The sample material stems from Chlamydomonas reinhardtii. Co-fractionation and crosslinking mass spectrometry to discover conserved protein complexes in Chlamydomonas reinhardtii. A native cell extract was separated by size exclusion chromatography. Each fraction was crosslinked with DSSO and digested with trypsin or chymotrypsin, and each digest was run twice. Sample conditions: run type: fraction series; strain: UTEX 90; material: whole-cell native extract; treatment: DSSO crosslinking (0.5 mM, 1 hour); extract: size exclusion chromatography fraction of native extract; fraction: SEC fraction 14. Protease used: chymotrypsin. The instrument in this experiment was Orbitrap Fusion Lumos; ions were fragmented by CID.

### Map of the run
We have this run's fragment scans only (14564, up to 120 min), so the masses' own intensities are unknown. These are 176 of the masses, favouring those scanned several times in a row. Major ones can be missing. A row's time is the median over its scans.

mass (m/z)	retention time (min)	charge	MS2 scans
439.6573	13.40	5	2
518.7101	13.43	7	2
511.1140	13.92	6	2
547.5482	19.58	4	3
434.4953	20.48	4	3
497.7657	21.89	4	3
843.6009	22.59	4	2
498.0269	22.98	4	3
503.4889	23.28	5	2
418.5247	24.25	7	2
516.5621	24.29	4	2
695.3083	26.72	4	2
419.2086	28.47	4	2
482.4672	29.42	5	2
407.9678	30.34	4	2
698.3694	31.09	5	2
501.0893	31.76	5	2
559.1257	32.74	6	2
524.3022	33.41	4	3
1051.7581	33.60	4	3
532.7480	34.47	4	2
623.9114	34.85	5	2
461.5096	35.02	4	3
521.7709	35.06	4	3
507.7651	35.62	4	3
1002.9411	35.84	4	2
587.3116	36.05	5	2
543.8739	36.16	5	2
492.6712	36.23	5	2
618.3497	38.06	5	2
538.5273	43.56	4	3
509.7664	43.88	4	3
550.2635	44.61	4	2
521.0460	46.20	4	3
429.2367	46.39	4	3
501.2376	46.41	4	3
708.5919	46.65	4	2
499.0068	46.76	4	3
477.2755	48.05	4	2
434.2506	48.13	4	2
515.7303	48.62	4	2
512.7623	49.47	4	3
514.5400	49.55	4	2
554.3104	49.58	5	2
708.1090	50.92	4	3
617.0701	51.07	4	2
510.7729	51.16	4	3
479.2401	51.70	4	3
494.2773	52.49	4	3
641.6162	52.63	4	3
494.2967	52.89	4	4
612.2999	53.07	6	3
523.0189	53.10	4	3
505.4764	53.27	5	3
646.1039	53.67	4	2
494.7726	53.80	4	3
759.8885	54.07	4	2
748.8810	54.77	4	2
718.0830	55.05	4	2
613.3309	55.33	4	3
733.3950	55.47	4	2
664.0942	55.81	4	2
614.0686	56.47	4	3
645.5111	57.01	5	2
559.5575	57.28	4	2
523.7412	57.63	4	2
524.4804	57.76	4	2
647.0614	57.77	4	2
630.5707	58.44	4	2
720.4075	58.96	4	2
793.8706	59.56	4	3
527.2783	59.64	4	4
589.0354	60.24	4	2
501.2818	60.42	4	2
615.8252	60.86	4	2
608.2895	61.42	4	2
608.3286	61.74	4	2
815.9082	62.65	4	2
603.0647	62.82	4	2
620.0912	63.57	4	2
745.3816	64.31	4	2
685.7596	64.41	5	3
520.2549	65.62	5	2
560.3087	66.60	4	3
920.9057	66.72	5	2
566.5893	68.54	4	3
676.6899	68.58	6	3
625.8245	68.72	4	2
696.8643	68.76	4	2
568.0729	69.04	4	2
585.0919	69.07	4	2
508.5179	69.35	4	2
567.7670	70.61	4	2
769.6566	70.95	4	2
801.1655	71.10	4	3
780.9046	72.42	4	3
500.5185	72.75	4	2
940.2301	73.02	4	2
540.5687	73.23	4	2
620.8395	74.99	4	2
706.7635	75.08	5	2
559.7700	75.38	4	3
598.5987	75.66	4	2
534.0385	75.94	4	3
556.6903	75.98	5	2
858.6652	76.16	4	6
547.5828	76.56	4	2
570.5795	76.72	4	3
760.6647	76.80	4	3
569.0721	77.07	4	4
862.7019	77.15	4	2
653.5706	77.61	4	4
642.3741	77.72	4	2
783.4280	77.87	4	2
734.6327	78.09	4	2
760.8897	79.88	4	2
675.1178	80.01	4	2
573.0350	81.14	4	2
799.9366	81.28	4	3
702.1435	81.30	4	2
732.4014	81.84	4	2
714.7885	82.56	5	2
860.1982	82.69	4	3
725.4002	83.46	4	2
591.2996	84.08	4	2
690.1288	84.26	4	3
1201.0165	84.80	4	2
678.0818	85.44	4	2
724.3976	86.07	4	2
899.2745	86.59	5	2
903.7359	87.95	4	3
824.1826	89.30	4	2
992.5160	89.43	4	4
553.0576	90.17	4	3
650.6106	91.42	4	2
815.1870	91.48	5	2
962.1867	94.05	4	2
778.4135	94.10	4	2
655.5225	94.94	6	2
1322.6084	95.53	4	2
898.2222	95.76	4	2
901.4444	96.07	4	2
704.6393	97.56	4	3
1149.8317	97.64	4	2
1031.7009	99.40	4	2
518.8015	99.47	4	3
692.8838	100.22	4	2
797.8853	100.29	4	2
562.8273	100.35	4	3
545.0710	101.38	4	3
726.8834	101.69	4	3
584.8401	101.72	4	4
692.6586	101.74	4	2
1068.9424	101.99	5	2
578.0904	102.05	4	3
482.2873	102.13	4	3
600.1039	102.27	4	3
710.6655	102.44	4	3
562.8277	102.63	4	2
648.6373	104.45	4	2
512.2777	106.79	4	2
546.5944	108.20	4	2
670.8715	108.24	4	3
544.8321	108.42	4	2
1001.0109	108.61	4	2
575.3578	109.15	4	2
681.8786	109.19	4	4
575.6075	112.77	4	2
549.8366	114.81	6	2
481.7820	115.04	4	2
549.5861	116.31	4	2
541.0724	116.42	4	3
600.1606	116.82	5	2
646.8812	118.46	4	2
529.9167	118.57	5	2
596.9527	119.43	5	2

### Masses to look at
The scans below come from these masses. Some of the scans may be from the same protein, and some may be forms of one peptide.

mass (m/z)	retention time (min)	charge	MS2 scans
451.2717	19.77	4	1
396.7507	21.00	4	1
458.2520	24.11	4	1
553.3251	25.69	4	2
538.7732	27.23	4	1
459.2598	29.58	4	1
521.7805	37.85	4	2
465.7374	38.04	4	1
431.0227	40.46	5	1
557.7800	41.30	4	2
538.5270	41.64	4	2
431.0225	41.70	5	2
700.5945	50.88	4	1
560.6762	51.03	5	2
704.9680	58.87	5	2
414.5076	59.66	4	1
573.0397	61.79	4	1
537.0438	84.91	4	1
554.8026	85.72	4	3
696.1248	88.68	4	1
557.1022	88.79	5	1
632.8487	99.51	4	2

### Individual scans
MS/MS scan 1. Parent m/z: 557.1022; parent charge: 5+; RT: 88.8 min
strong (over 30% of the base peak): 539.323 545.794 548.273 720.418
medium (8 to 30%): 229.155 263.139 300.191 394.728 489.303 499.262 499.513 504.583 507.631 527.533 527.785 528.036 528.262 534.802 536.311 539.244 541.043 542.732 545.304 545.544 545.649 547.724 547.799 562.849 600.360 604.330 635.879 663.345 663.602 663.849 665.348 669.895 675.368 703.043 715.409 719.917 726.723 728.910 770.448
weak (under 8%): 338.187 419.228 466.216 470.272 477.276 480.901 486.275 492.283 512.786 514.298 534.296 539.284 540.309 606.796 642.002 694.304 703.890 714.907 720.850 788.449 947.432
Peak annotations: y5 489.303; y6 604.330; y7 675.368; y7²⁺ 338.187; y8 788.449; y8²⁺ 394.728; y12²⁺ 600.360; y13²⁺ 635.879; y15²⁺ 728.910; y15³⁺ 486.275; b12²⁺ 606.796; b13²⁺ 663.345; b14²⁺ 720.850; b14³⁺ 480.901; b15³⁺ 504.583; b16³⁺ 528.262; b20³⁺ 665.348; b21³⁺ 703.043; b22³⁺ 726.723; y8-H2O 770.448; b13²⁺+i 663.849
Interpretation: HDSILAGKDTSSLDAAIRAALADGKATL 90%

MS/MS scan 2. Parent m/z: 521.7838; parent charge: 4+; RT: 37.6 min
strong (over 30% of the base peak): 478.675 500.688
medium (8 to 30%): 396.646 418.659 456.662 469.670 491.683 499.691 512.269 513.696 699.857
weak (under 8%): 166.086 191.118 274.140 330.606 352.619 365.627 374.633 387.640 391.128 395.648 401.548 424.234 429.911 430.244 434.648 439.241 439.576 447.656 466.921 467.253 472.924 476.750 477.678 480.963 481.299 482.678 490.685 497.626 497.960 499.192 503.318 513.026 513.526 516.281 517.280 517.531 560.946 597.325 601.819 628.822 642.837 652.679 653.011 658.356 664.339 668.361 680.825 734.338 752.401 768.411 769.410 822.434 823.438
Peak annotations: y5 597.325; y6 668.361; y7 769.410; y11²⁺ 642.837; y18³⁺ 652.679; b11²⁺ 601.819; b11³⁺ 401.548; b12²⁺ 658.356; b12³⁺ 439.241; b13³⁺ 472.924; p-H2O⁴⁺ 517.280; p-NH3⁴⁺ 517.531; b12³⁺+i 439.576; y18³⁺+i 653.011
Interpretation: KASAVTELHHQLTASKLSY 90%

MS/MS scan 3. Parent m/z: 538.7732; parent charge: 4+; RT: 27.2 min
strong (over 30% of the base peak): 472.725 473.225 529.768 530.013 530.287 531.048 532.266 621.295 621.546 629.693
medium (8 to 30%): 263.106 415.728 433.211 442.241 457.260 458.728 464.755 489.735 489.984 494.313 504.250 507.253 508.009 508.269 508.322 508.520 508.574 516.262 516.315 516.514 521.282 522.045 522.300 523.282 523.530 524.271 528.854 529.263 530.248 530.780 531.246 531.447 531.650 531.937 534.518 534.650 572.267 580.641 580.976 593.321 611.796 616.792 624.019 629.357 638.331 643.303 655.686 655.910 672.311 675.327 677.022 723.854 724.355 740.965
Peak annotations: no assignments
Interpretation: none found

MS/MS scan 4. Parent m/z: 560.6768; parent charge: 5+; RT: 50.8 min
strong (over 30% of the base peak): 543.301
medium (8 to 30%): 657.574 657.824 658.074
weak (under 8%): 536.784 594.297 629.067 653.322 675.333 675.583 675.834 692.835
Peak annotations: y9²⁺ 536.784; y10²⁺ 594.297; b14²⁺ 692.835
Interpretation: TADAAAAC[Carbamidomethyl]KRPAAEVEDAKTM[Oxidation]IAVHW 60%

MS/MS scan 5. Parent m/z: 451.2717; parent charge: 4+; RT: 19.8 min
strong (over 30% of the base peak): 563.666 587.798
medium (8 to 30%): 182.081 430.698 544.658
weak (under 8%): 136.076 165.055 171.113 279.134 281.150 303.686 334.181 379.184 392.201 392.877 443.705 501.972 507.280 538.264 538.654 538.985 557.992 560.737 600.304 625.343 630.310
Peak annotations: y13³⁺ 501.972; y14³⁺ 544.658; y15³⁺ 563.666; b2 171.113; b9-NH3²⁺ 507.280; immonium Y 136.076
Interpretation: IGQSQPKYKGKISRVL 60%

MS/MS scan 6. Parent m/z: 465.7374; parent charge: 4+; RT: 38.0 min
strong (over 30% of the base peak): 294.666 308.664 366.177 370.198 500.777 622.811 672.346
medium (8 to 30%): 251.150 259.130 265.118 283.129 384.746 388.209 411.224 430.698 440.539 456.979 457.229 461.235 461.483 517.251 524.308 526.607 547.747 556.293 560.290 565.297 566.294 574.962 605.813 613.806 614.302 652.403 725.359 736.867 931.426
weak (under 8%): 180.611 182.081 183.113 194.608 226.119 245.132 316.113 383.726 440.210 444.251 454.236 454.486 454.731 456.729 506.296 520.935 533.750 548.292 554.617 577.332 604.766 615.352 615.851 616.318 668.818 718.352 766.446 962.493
Peak annotations: y1 182.081; y2 283.129; y3 411.224; y4 524.308; y5 652.403; y6 766.446; y6²⁺ 383.726; y8²⁺ 500.777; y9²⁺ 565.297; y10²⁺ 622.811; y11²⁺ 672.346; y12²⁺ 736.867; y14³⁺ 574.962; b2 251.150; b3 388.209; b3²⁺ 194.608; b4 517.251; b4²⁺ 259.130; b5 616.318; b5²⁺ 308.664; b6²⁺ 366.177; b7²⁺ 430.698; b8 931.426; b9²⁺ 547.747; b10²⁺ 604.766; b11²⁺ 668.818; b12²⁺ 725.359; b13³⁺ 526.607; b14³⁺ 560.290; y2-H2O 265.118; y4-H2O 506.296; y9-H2O²⁺ 556.293; y10-H2O²⁺ 613.806; y10-NH3²⁺ 614.302; b3-H2O 370.198; p-H2O⁴⁺ 461.235; p-NH3⁴⁺ 461.483; internal DEA 316.113
Interpretation: HLHEVDEAYNKIKTY 99%

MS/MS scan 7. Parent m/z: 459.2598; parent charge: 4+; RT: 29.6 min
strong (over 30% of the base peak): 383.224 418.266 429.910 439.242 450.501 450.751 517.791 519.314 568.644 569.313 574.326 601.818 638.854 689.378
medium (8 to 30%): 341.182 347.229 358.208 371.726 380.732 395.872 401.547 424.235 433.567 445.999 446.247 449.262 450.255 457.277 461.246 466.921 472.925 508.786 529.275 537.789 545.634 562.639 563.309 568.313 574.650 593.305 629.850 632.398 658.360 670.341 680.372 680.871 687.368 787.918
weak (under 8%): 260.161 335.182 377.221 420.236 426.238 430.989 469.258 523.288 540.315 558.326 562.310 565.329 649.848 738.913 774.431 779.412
Compared with scan 2, this peptide measures about 250.10 Da lighter. Recurring here: that scan's b11²⁺, b11³⁺, b12²⁺, b12³⁺ and b13³⁺. Moved by the same mass, divided by the ion's charge: scan 2's y5 to 347.229 (y3 here), y6 to 418.266 (y4 here), y7 to 519.314 (y5 here), y11²⁺ to 517.791 (y9²⁺ here), y18³⁺ to 569.313 (y16³⁺ here).
Peak annotations: y3 347.229; y4 418.266; y5 519.314; y5²⁺ 260.161; y6 632.398; y7²⁺ 380.732; y8²⁺ 449.262; y9²⁺ 517.791; y10³⁺ 383.224; y11²⁺ 638.854; y11³⁺ 426.238; y12²⁺ 689.378; y13²⁺ 738.913; y14²⁺ 774.431; y15³⁺ 545.634; y16³⁺ 569.313; b4 358.208; b5 457.277; b6 558.326; b7 687.368; b9²⁺ 469.258; b10²⁺ 537.789; b11²⁺ 601.818; b11³⁺ 401.547; b12²⁺ 658.360; b12³⁺ 439.242; b13³⁺ 472.925; b15²⁺ 787.918; b16³⁺ 568.313; y7-H2O²⁺ 371.726; y9-H2O²⁺ 508.786; y10-H2O²⁺ 565.329; y11-H2O²⁺ 629.850; y12-H2O²⁺ 680.372; y12-NH3²⁺ 680.871; b4-NH3 341.182; b6-H2O 540.315; b7-NH3 670.341; b7-H2O²⁺ 335.182; b10-NH3²⁺ 529.275; b11-NH3²⁺ 593.305; b12-NH3²⁺ 649.848; b15-NH3²⁺ 779.412; b16³⁺+i 568.644
Interpretation: KASAVTELHHQLTASKL 99%

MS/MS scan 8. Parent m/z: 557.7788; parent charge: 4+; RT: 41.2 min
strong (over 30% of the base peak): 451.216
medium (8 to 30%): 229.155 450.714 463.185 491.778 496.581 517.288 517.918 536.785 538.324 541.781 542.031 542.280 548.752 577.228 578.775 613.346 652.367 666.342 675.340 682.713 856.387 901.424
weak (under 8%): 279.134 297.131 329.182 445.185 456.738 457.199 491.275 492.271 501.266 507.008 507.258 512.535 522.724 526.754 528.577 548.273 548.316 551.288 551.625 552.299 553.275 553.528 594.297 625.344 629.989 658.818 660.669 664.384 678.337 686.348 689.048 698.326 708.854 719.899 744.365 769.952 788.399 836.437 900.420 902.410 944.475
Peak annotations: y5 625.344; y8²⁺ 501.266; y9²⁺ 536.785; y10²⁺ 594.297; y11²⁺ 658.818; b4 542.280; b8²⁺ 456.738; b10²⁺ 578.775; b12²⁺ 678.337; b18³⁺ 675.340; b6-H2O 666.342; p-CH4SO⁴⁺ 541.781; p-H2O⁴⁺ 553.275; p-NH3⁴⁺ 553.528; p-CH4SO⁴⁺+i 542.031
Interpretation: C[Carbamidomethyl]KRPAAEVEDAKTM[Oxidation]IAVHW 90%

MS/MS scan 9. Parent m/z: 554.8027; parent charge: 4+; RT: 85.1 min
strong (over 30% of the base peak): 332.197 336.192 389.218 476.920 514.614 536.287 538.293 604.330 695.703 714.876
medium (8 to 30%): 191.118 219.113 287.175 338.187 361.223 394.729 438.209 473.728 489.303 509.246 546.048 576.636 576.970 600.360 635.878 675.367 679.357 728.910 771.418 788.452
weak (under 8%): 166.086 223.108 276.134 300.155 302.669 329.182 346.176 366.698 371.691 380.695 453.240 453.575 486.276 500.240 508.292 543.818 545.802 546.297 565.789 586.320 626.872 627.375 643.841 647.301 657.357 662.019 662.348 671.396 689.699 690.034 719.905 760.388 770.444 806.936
Compared with scan 1, the neutral mass is about 565.29 Da lighter. The peaks in common include scan 1's y7, y7²⁺, y8, y8²⁺, y12²⁺, y13²⁺, y15²⁺ and y15³⁺. Moved by the same mass, divided by the ion's charge: scan 1's b13²⁺ to 380.695 (b8²⁺ here), b14²⁺ to 438.209 (b9²⁺ here), b20³⁺ to 476.920 (b15³⁺ here), b21³⁺ to 514.614 (b16³⁺ here), b22³⁺ to 538.293 (b17³⁺ here).
Peak annotations: y5 489.303; y6 604.330; y6²⁺ 302.669; y7 675.367; y7²⁺ 338.187; y8 788.452; y8²⁺ 394.729; y11²⁺ 543.818; y12²⁺ 600.360; y13²⁺ 635.878; y14²⁺ 671.396; y15²⁺ 728.910; y15³⁺ 486.276; b7 647.301; b8 760.388; b8²⁺ 380.695; b9²⁺ 438.209; b10²⁺ 473.728; b11²⁺ 509.246; b12²⁺ 565.789; b13²⁺ 643.841; b14²⁺ 679.357; b14³⁺ 453.240; b15²⁺ 714.876; b15³⁺ 476.920; b16²⁺ 771.418; b16³⁺ 514.614; b17²⁺ 806.936; b17³⁺ 538.293; b18³⁺ 576.636; b21³⁺ 662.019; b22³⁺ 695.703; y6-H2O 586.320; y7-H2O 657.357; y7-H2O²⁺ 329.182; y8-H2O 770.444; y13-H2O²⁺ 626.872; y15-H2O²⁺ 719.905; b8-H2O²⁺ 371.691; b11-H2O²⁺ 500.240; internal LDA 300.155; b14³⁺+i 453.575; b18³⁺+i 576.970; y13-H2O²⁺+i 627.375; b21³⁺+i 662.348
Interpretation: AGKDTSSLDAAIRAALADGKATL 99%

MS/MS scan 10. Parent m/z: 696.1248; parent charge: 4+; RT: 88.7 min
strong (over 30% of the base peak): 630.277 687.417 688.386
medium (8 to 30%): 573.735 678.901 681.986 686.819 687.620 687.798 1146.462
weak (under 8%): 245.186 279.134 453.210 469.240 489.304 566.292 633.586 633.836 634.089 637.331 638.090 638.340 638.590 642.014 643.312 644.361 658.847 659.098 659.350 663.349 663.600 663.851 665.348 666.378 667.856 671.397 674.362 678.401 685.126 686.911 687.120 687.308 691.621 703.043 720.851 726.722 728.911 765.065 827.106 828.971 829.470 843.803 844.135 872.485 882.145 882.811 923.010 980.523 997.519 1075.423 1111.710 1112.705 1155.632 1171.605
The same neutral mass as scan 1, in a different charge state and at about the same time. The peaks in common include scan 1's b14²⁺, b20³⁺, b21³⁺, b22³⁺, y5 and y15²⁺.
Peak annotations: y5 489.304; y14²⁺ 671.397; y15²⁺ 728.911; y17²⁺ 828.971; y18²⁺ 872.485; y19²⁺ 923.010; y20²⁺ 980.523; y26³⁺ 843.803; y27³⁺ 882.145; b4 453.210; b5 566.292; b6 637.331; b9²⁺ 469.240; b14²⁺ 720.851; b20²⁺ 997.519; b20³⁺ 665.348; b21³⁺ 703.043; b22³⁺ 726.722; b23³⁺ 765.065; p-H2O⁴⁺ 691.621; y17²⁺+i 829.470; y26³⁺+i 844.135
Interpretation: HDSILAGKDTSSLDAAIRAALADGKATL 99%

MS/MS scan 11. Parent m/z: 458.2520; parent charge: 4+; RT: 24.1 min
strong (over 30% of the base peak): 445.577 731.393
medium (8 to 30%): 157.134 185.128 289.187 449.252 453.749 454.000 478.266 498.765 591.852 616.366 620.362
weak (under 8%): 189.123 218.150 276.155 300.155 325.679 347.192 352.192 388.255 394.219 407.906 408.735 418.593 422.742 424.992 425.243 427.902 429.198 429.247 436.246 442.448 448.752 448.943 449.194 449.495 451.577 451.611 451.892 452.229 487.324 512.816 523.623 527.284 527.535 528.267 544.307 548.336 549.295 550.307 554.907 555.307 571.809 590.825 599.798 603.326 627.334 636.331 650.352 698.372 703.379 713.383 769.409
Peak annotations: y4 478.266; y6 650.352; y6²⁺ 325.679; b10²⁺ 498.765; b11²⁺ 555.307; b12²⁺ 590.825; b12³⁺ 394.219; b13³⁺ 427.902; b14³⁺ 451.577; b17³⁺ 550.307; y7-H2O 703.379; y7-H2O²⁺ 352.192; y8-H2O²⁺ 408.735; p-H2O⁴⁺ 453.749; p-NH3⁴⁺ 454.000
Interpretation: DKARQGATPALATAPKAY 90%

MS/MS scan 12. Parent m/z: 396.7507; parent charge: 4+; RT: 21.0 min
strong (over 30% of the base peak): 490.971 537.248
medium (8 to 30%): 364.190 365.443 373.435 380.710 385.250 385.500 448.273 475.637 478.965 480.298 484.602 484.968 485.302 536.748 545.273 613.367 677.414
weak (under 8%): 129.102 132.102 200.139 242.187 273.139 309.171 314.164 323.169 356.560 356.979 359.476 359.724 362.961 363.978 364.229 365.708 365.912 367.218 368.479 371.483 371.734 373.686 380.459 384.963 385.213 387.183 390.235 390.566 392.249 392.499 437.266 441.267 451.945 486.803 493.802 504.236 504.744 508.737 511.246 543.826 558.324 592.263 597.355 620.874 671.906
Peak annotations: y1 132.102; y9²⁺ 493.802; y10²⁺ 558.324; y12²⁺ 671.906; y12³⁺ 448.273; y13³⁺ 490.971; y13⁴⁺ 368.479; b2 242.187; b9³⁺ 356.560; b11²⁺ 613.367; b12²⁺ 677.414; b12³⁺ 451.945; b13³⁺ 484.968; p-H2O⁴⁺ 392.249; p-NH3⁴⁺ 392.499; b13³⁺+i 485.302
Interpretation: IKKVEERALGTKVL 99%

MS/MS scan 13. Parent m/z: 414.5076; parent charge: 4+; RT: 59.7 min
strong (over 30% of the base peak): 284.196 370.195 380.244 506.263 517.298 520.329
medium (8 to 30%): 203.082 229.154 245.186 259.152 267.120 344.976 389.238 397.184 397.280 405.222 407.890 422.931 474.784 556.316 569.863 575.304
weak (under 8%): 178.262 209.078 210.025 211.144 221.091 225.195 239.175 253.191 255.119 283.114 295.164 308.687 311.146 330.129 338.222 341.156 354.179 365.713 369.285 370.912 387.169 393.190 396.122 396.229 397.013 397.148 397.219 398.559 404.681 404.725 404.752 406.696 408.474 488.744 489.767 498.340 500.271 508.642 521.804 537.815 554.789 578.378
Peak annotations: y3 389.238; y4 517.298; y4²⁺ 259.152; y5²⁺ 308.687; b10²⁺ 520.329; b11²⁺ 569.863; b11³⁺ 380.244; b12³⁺ 422.931; b14³⁺ 508.642; y4-NH3 500.271
Interpretation: ALLDKKLGSIVQEKL 90%

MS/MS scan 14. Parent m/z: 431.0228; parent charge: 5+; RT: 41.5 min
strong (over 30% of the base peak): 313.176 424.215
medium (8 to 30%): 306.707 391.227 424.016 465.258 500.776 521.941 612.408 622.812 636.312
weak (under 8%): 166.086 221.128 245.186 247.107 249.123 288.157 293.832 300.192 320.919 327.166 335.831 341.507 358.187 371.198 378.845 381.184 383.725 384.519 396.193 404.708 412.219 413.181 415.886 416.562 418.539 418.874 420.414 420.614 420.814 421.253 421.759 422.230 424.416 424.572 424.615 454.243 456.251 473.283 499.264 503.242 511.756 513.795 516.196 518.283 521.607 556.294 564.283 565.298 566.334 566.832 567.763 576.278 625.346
Against scan 6, this peptide measures about 291.16 Da heavier. The peaks in common include scan 6's y6²⁺, y8²⁺, y9²⁺ and y10²⁺. Moved by the same mass, divided by the ion's charge: scan 6's b4²⁺ to 404.708 (b6²⁺ here), b5²⁺ to 454.243 (b7²⁺ here), b6²⁺ to 511.756 (b8²⁺ here), b7²⁺ to 576.278 (b9²⁺ here).
Peak annotations: y6²⁺ 383.725; y7²⁺ 465.258; y8²⁺ 500.776; y9²⁺ 565.298; y10²⁺ 622.812; b6²⁺ 404.708; b7²⁺ 454.243; b8²⁺ 511.756; b8³⁺ 341.507; b9²⁺ 576.278; b9³⁺ 384.519; y7-H2O²⁺ 456.251; y9-H2O²⁺ 556.294; b6-NH3²⁺ 396.193; b8-NH3²⁺ 503.242; b9-NH3²⁺ 567.763
Interpretation: KYHLHEVDEAYNKIKTY 90%

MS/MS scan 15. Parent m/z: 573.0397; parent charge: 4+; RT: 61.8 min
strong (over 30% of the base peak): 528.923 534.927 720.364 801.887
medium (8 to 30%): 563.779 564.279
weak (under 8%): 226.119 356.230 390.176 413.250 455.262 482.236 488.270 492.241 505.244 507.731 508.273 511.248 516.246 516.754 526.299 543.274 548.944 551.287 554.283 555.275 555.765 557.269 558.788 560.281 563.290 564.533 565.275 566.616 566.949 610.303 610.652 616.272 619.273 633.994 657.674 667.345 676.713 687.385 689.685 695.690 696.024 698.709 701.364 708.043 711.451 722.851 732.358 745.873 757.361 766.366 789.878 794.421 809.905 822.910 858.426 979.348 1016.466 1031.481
Peak annotations: y3 390.176; y6 687.385; b12²⁺ 610.303; b14²⁺ 722.851; b14³⁺ 482.236; b15²⁺ 766.366; b15³⁺ 511.248; b16²⁺ 801.887; b16³⁺ 534.927; b17²⁺ 858.426; b19³⁺ 633.994; b20³⁺ 657.674; b21³⁺ 695.690; y5-NH3 557.269; b15-H2O²⁺ 757.361; internal GAP 226.119; b21³⁺+i 696.024
Interpretation: SAM[Oxidation]GRRSSELGAPQSAIIAANW 90%

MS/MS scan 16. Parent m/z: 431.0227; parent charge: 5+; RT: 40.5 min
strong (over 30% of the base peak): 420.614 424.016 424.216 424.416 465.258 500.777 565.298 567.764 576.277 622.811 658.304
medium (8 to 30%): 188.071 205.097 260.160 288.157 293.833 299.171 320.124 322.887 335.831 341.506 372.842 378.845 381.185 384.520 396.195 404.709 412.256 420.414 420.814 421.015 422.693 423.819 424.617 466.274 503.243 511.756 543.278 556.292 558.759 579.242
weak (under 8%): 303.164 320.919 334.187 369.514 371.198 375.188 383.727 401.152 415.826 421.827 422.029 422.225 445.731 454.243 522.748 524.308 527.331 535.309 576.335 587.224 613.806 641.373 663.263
Same precursor as scan 14. Recurring here: scan 14's b8³⁺, b9²⁺, b9³⁺, y6²⁺, y7²⁺, y8²⁺, y9²⁺ and y10²⁺.
Peak annotations: y4 524.308; y6²⁺ 383.727; y7²⁺ 465.258; y8²⁺ 500.777; y8³⁺ 334.187; y9²⁺ 565.298; y10²⁺ 622.811; b6²⁺ 404.709; b7²⁺ 454.243; b7³⁺ 303.164; b8²⁺ 511.756; b8³⁺ 341.506; b9²⁺ 576.277; b9³⁺ 384.520; y9-H2O²⁺ 556.292; y10-H2O²⁺ 613.806; b6-NH3²⁺ 396.195; b7-NH3²⁺ 445.731; b8-NH3²⁺ 503.243; b9-NH3²⁺ 567.764
Interpretation: KYHLHEVDEAYNKIKTY 90%

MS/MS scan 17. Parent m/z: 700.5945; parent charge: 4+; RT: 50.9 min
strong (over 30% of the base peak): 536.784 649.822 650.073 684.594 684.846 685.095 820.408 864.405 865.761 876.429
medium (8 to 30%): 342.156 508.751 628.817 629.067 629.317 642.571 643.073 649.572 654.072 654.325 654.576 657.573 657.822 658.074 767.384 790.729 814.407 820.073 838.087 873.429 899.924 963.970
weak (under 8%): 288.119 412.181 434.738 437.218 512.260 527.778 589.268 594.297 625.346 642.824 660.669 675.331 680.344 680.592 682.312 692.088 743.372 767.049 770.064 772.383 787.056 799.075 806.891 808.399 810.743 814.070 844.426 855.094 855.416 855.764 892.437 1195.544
Against scan 8, the neutral mass is about 571.26 Da heavier. Shared peaks include scan 8's y5, y9²⁺ and y10²⁺. Moved by the same mass, divided by the ion's charge: scan 8's b10²⁺ to 864.405 (b17²⁺ here), b12²⁺ to 963.970 (b19²⁺ here), b18³⁺ to 865.761 (b25³⁺ here).
Peak annotations: y2 342.156; y4 512.260; y5 625.346; y6 772.383; y7 873.429; y7²⁺ 437.218; y9²⁺ 536.784; y10²⁺ 594.297; y14²⁺ 808.399; y16²⁺ 892.437; y19³⁺ 743.372; y20³⁺ 767.049; y21³⁺ 790.729; y22³⁺ 814.407; y23³⁺ 838.087; y23⁴⁺ 628.817; y24³⁺ 876.429; y24⁴⁺ 657.573; y25⁴⁺ 675.331; b3 288.119; b10²⁺ 508.751; b16²⁺ 806.891; b17²⁺ 864.405; b18²⁺ 899.924; b19²⁺ 963.970; b23³⁺ 787.056; b24³⁺ 820.073; b25³⁺ 865.761; y7-H2O 855.416; y9-H2O²⁺ 527.778; b5-H2O 412.181; p-CH4SO⁴⁺ 684.594; y23⁴⁺+i 629.067; y23⁴⁺+2i 629.317; y24⁴⁺+i 657.822; y24⁴⁺+2i 658.074; p-CH4SO⁴⁺+i 684.846; p-CH4SO⁴⁺+2i 685.095; y20³⁺+i 767.384; b24³⁺+i 820.408
Interpretation: TADAAAAC[Carbamidomethyl]KRPAAEVEDAKTM[Oxidation]IAVHW 99%

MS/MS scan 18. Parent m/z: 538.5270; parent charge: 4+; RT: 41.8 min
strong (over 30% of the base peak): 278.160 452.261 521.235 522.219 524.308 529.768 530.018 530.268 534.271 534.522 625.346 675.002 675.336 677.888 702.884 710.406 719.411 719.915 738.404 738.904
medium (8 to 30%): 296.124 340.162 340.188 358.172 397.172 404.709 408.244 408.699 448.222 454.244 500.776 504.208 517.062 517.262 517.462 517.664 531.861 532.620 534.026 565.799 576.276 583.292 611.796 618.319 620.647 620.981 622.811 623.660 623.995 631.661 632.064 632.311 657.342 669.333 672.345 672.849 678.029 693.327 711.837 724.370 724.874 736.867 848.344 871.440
Same neutral mass as scan 14, in a different charge state and at about the same time. The peaks in common include scan 14's b6²⁺, b7²⁺, b9²⁺, y8²⁺ and y10²⁺.
Peak annotations: y4 524.308; y8²⁺ 500.776; y10²⁺ 622.811; y11²⁺ 672.345; y12²⁺ 736.867; y15³⁺ 620.647; y16³⁺ 675.002; b5²⁺ 340.188; b6²⁺ 404.709; b7²⁺ 454.244; b9²⁺ 576.276; b10²⁺ 611.796; b11²⁺ 693.327; b15³⁺ 623.660; b16³⁺ 657.342; p-H2O⁴⁺ 534.026; p-NH3⁴⁺ 534.271; p-NH3⁴⁺+i 534.522; y15³⁺+i 620.981; b15³⁺+i 623.995; y11²⁺+i 672.849; y16³⁺+i 675.336
Interpretation: KYHLHEVDEAYNKIKTY 99%

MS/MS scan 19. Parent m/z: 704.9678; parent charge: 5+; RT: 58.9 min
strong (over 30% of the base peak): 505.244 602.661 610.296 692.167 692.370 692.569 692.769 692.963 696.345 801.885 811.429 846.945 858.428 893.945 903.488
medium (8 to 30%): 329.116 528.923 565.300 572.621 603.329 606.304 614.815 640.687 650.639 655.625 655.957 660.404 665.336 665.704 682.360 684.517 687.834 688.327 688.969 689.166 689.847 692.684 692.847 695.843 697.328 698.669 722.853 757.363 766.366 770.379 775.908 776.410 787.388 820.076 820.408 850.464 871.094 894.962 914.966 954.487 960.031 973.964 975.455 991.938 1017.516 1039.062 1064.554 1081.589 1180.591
Relative to scan 15, this peptide measures about 1231.67 Da heavier. Recurring here: that scan's b12²⁺, b14²⁺, b15²⁺, b16²⁺ and b17²⁺.
Peak annotations: y6 660.404; y13²⁺ 775.908; y14²⁺ 811.429; y15²⁺ 846.945; y16²⁺ 903.488; y16³⁺ 602.661; y17²⁺ 960.031; y19²⁺ 1039.062; b12²⁺ 610.296; b14²⁺ 722.853; b15²⁺ 766.366; b16²⁺ 801.885; b17²⁺ 858.428; b17³⁺ 572.621; b18²⁺ 914.966; b15-H2O²⁺ 757.363; p-CH4SO⁵⁺ 692.167; p-CH4SO⁵⁺+i 692.370; p-CH4SO⁵⁺+2i 692.569; p-CH4SO⁵⁺+3i 692.769; y13²⁺+i 776.410
Interpretation: SAM[Oxidation]GRRSSELGAPQSAIIAANWKC[Carbamidomethyl]SSKTLRSIA 90%

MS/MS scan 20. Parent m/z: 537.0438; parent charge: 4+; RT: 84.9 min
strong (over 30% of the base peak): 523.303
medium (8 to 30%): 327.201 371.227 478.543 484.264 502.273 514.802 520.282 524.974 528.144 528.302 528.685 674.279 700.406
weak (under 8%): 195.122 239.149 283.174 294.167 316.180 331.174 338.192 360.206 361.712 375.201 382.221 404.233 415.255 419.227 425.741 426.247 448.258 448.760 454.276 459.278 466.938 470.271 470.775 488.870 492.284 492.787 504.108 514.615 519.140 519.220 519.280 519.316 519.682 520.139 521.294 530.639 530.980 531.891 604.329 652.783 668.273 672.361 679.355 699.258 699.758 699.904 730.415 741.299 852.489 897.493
Peak annotations: y6 604.329; y7²⁺ 338.192; b14²⁺ 679.355; b16³⁺ 514.615; y4-NH3 415.255
Interpretation: GKDTSSLDAAIRAALADGKATL 30%

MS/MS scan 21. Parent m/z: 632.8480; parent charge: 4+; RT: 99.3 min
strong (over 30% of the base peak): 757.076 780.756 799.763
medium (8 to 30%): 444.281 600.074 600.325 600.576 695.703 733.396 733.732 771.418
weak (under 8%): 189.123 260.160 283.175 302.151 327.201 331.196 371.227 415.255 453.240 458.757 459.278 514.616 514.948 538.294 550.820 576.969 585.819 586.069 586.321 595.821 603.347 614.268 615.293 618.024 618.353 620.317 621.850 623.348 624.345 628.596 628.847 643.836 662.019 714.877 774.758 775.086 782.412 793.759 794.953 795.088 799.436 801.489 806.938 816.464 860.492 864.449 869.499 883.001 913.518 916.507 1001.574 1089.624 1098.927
Compared with scan 9, the neutral mass is about 312.18 Da heavier. The peaks in common include that scan's b14³⁺, b15²⁺, b16²⁺, b16³⁺, b17²⁺, b17³⁺, b21³⁺ and b22³⁺. Moved by the same mass, divided by the ion's charge: scan 9's y5 to 801.489 (y9 here), y6 to 916.507 (y10 here), y6²⁺ to 458.757 (y10²⁺ here), y8²⁺ to 550.820 (y12²⁺ here).
Peak annotations: y2 189.123; y3 260.160; y4 331.196; y5 444.281; y9 801.489; y10 916.507; y10²⁺ 458.757; y12²⁺ 550.820; y14²⁺ 621.850; b13²⁺ 643.836; b14³⁺ 453.240; b15²⁺ 714.877; b16²⁺ 771.418; b16³⁺ 514.616; b17²⁺ 806.938; b17³⁺ 538.294; b18²⁺ 864.449; b21³⁺ 662.019; b22³⁺ 695.703; b23³⁺ 733.396; b24³⁺ 757.076; b25³⁺ 780.756; b26³⁺ 799.763; p-NH3⁴⁺ 628.596; internal AALA 327.201; b16³⁺+i 514.948; p-NH3⁴⁺+i 628.847; b23³⁺+i 733.732
Interpretation: AGKDTSSLDAAIRAALADGKATLAAGL 90%

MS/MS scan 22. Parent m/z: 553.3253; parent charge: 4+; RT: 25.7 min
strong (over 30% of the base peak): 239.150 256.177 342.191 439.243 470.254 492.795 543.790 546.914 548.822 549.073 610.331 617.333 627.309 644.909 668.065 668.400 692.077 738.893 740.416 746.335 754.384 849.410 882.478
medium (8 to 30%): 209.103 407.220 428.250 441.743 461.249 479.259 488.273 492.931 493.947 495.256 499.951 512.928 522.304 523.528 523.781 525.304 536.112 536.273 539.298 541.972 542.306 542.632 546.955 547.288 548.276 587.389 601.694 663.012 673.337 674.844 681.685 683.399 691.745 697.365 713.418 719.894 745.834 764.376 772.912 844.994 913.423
Peak annotations: y5 587.389; y11²⁺ 644.909; y15²⁺ 844.994; y18³⁺ 668.065; y19³⁺ 691.745; b2 209.103; b5 522.304; b13²⁺ 719.894; b15³⁺ 541.972; p-H2O⁴⁺ 548.822; p-NH3⁴⁺ 549.073; b15³⁺+i 542.306; y18³⁺+i 668.400; y19³⁺+i 692.077
Interpretation: HASLIGQSQPKYKGKISRVL 90%

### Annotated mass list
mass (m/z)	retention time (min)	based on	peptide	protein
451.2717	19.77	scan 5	IGQSQPKYKGKISRVL (uncertain)	Nop domain-containing protein (A0A2K3DAI9), if the peptide is right
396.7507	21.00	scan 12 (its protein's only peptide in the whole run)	IKKVEERALGTKVL	signal-recognition-particle GTPase (A0A2K3D8M7) (rests on one peptide)
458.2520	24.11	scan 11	DKARQGATPALATAPKAY	Nop domain-containing protein (A0A2K3DAI9)
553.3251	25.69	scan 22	HASLIGQSQPKYKGKISRVL	Nop domain-containing protein (A0A2K3DAI9)
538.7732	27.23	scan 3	unassigned	-
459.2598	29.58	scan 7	KASAVTELHHQLTASKL	h43
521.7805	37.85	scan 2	KASAVTELHHQLTASKLSY	h43
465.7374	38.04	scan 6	HLHEVDEAYNKIKTY	h43
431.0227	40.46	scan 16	KYHLHEVDEAYNKIKTY	h43
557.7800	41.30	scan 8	C[Carbamidomethyl]KRPAAEVEDAKTM[Oxidation]IAVHW	h43
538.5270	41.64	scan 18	KYHLHEVDEAYNKIKTY	h43
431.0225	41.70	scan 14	KYHLHEVDEAYNKIKTY	h43
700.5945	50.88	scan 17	TADAAAAC[Carbamidomethyl]KRPAAEVEDAKTM[Oxidation]IAVHW	h43
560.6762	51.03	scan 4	TADAAAAC[Carbamidomethyl]KRPAAEVEDAKTM[Oxidation]IAVHW (uncertain)	h43, if the peptide is right
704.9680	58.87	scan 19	SAM[Oxidation]GRRSSELGAPQSAIIAANWKC[Carbamidomethyl]SSKTLRSIA	h43
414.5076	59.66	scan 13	ALLDKKLGSIVQEKL	Nop domain-containing protein (A0A2K3DAI9)
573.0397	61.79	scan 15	SAM[Oxidation]GRRSSELGAPQSAIIAANW	h43
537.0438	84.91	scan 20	GKDTSSLDAAIRAALADGKATL (only a guess)	h43, if the peptide is right
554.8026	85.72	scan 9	AGKDTSSLDAAIRAALADGKATL	h43
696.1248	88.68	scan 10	HDSILAGKDTSSLDAAIRAALADGKATL	h43
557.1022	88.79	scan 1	HDSILAGKDTSSLDAAIRAALADGKATL	h43
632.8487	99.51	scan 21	AGKDTSSLDAAIRAALADGKATLAAGL	h43

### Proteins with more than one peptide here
- Scans 1, 2, 6, 7, 8, 9, 10, 14, 15, 16, 17, 18, 19 and 21: 11 peptides of Fe-assimilating protein 1 (h43, Q9LD42). These scans cover residues 97-128, 135-151, 262-287, 300-318 and 330-362 of its 362 residues. Scans 4 and 20 may belong here too.
- Scans 11, 13 and 22: 3 peptides of Nop domain-containing protein (CHLRE_10g441400v5, A0A2K3DAI9). These scans cover residues 87-101, 342-361 and 419-436 of its 508 residues. Scan 5 may belong here too.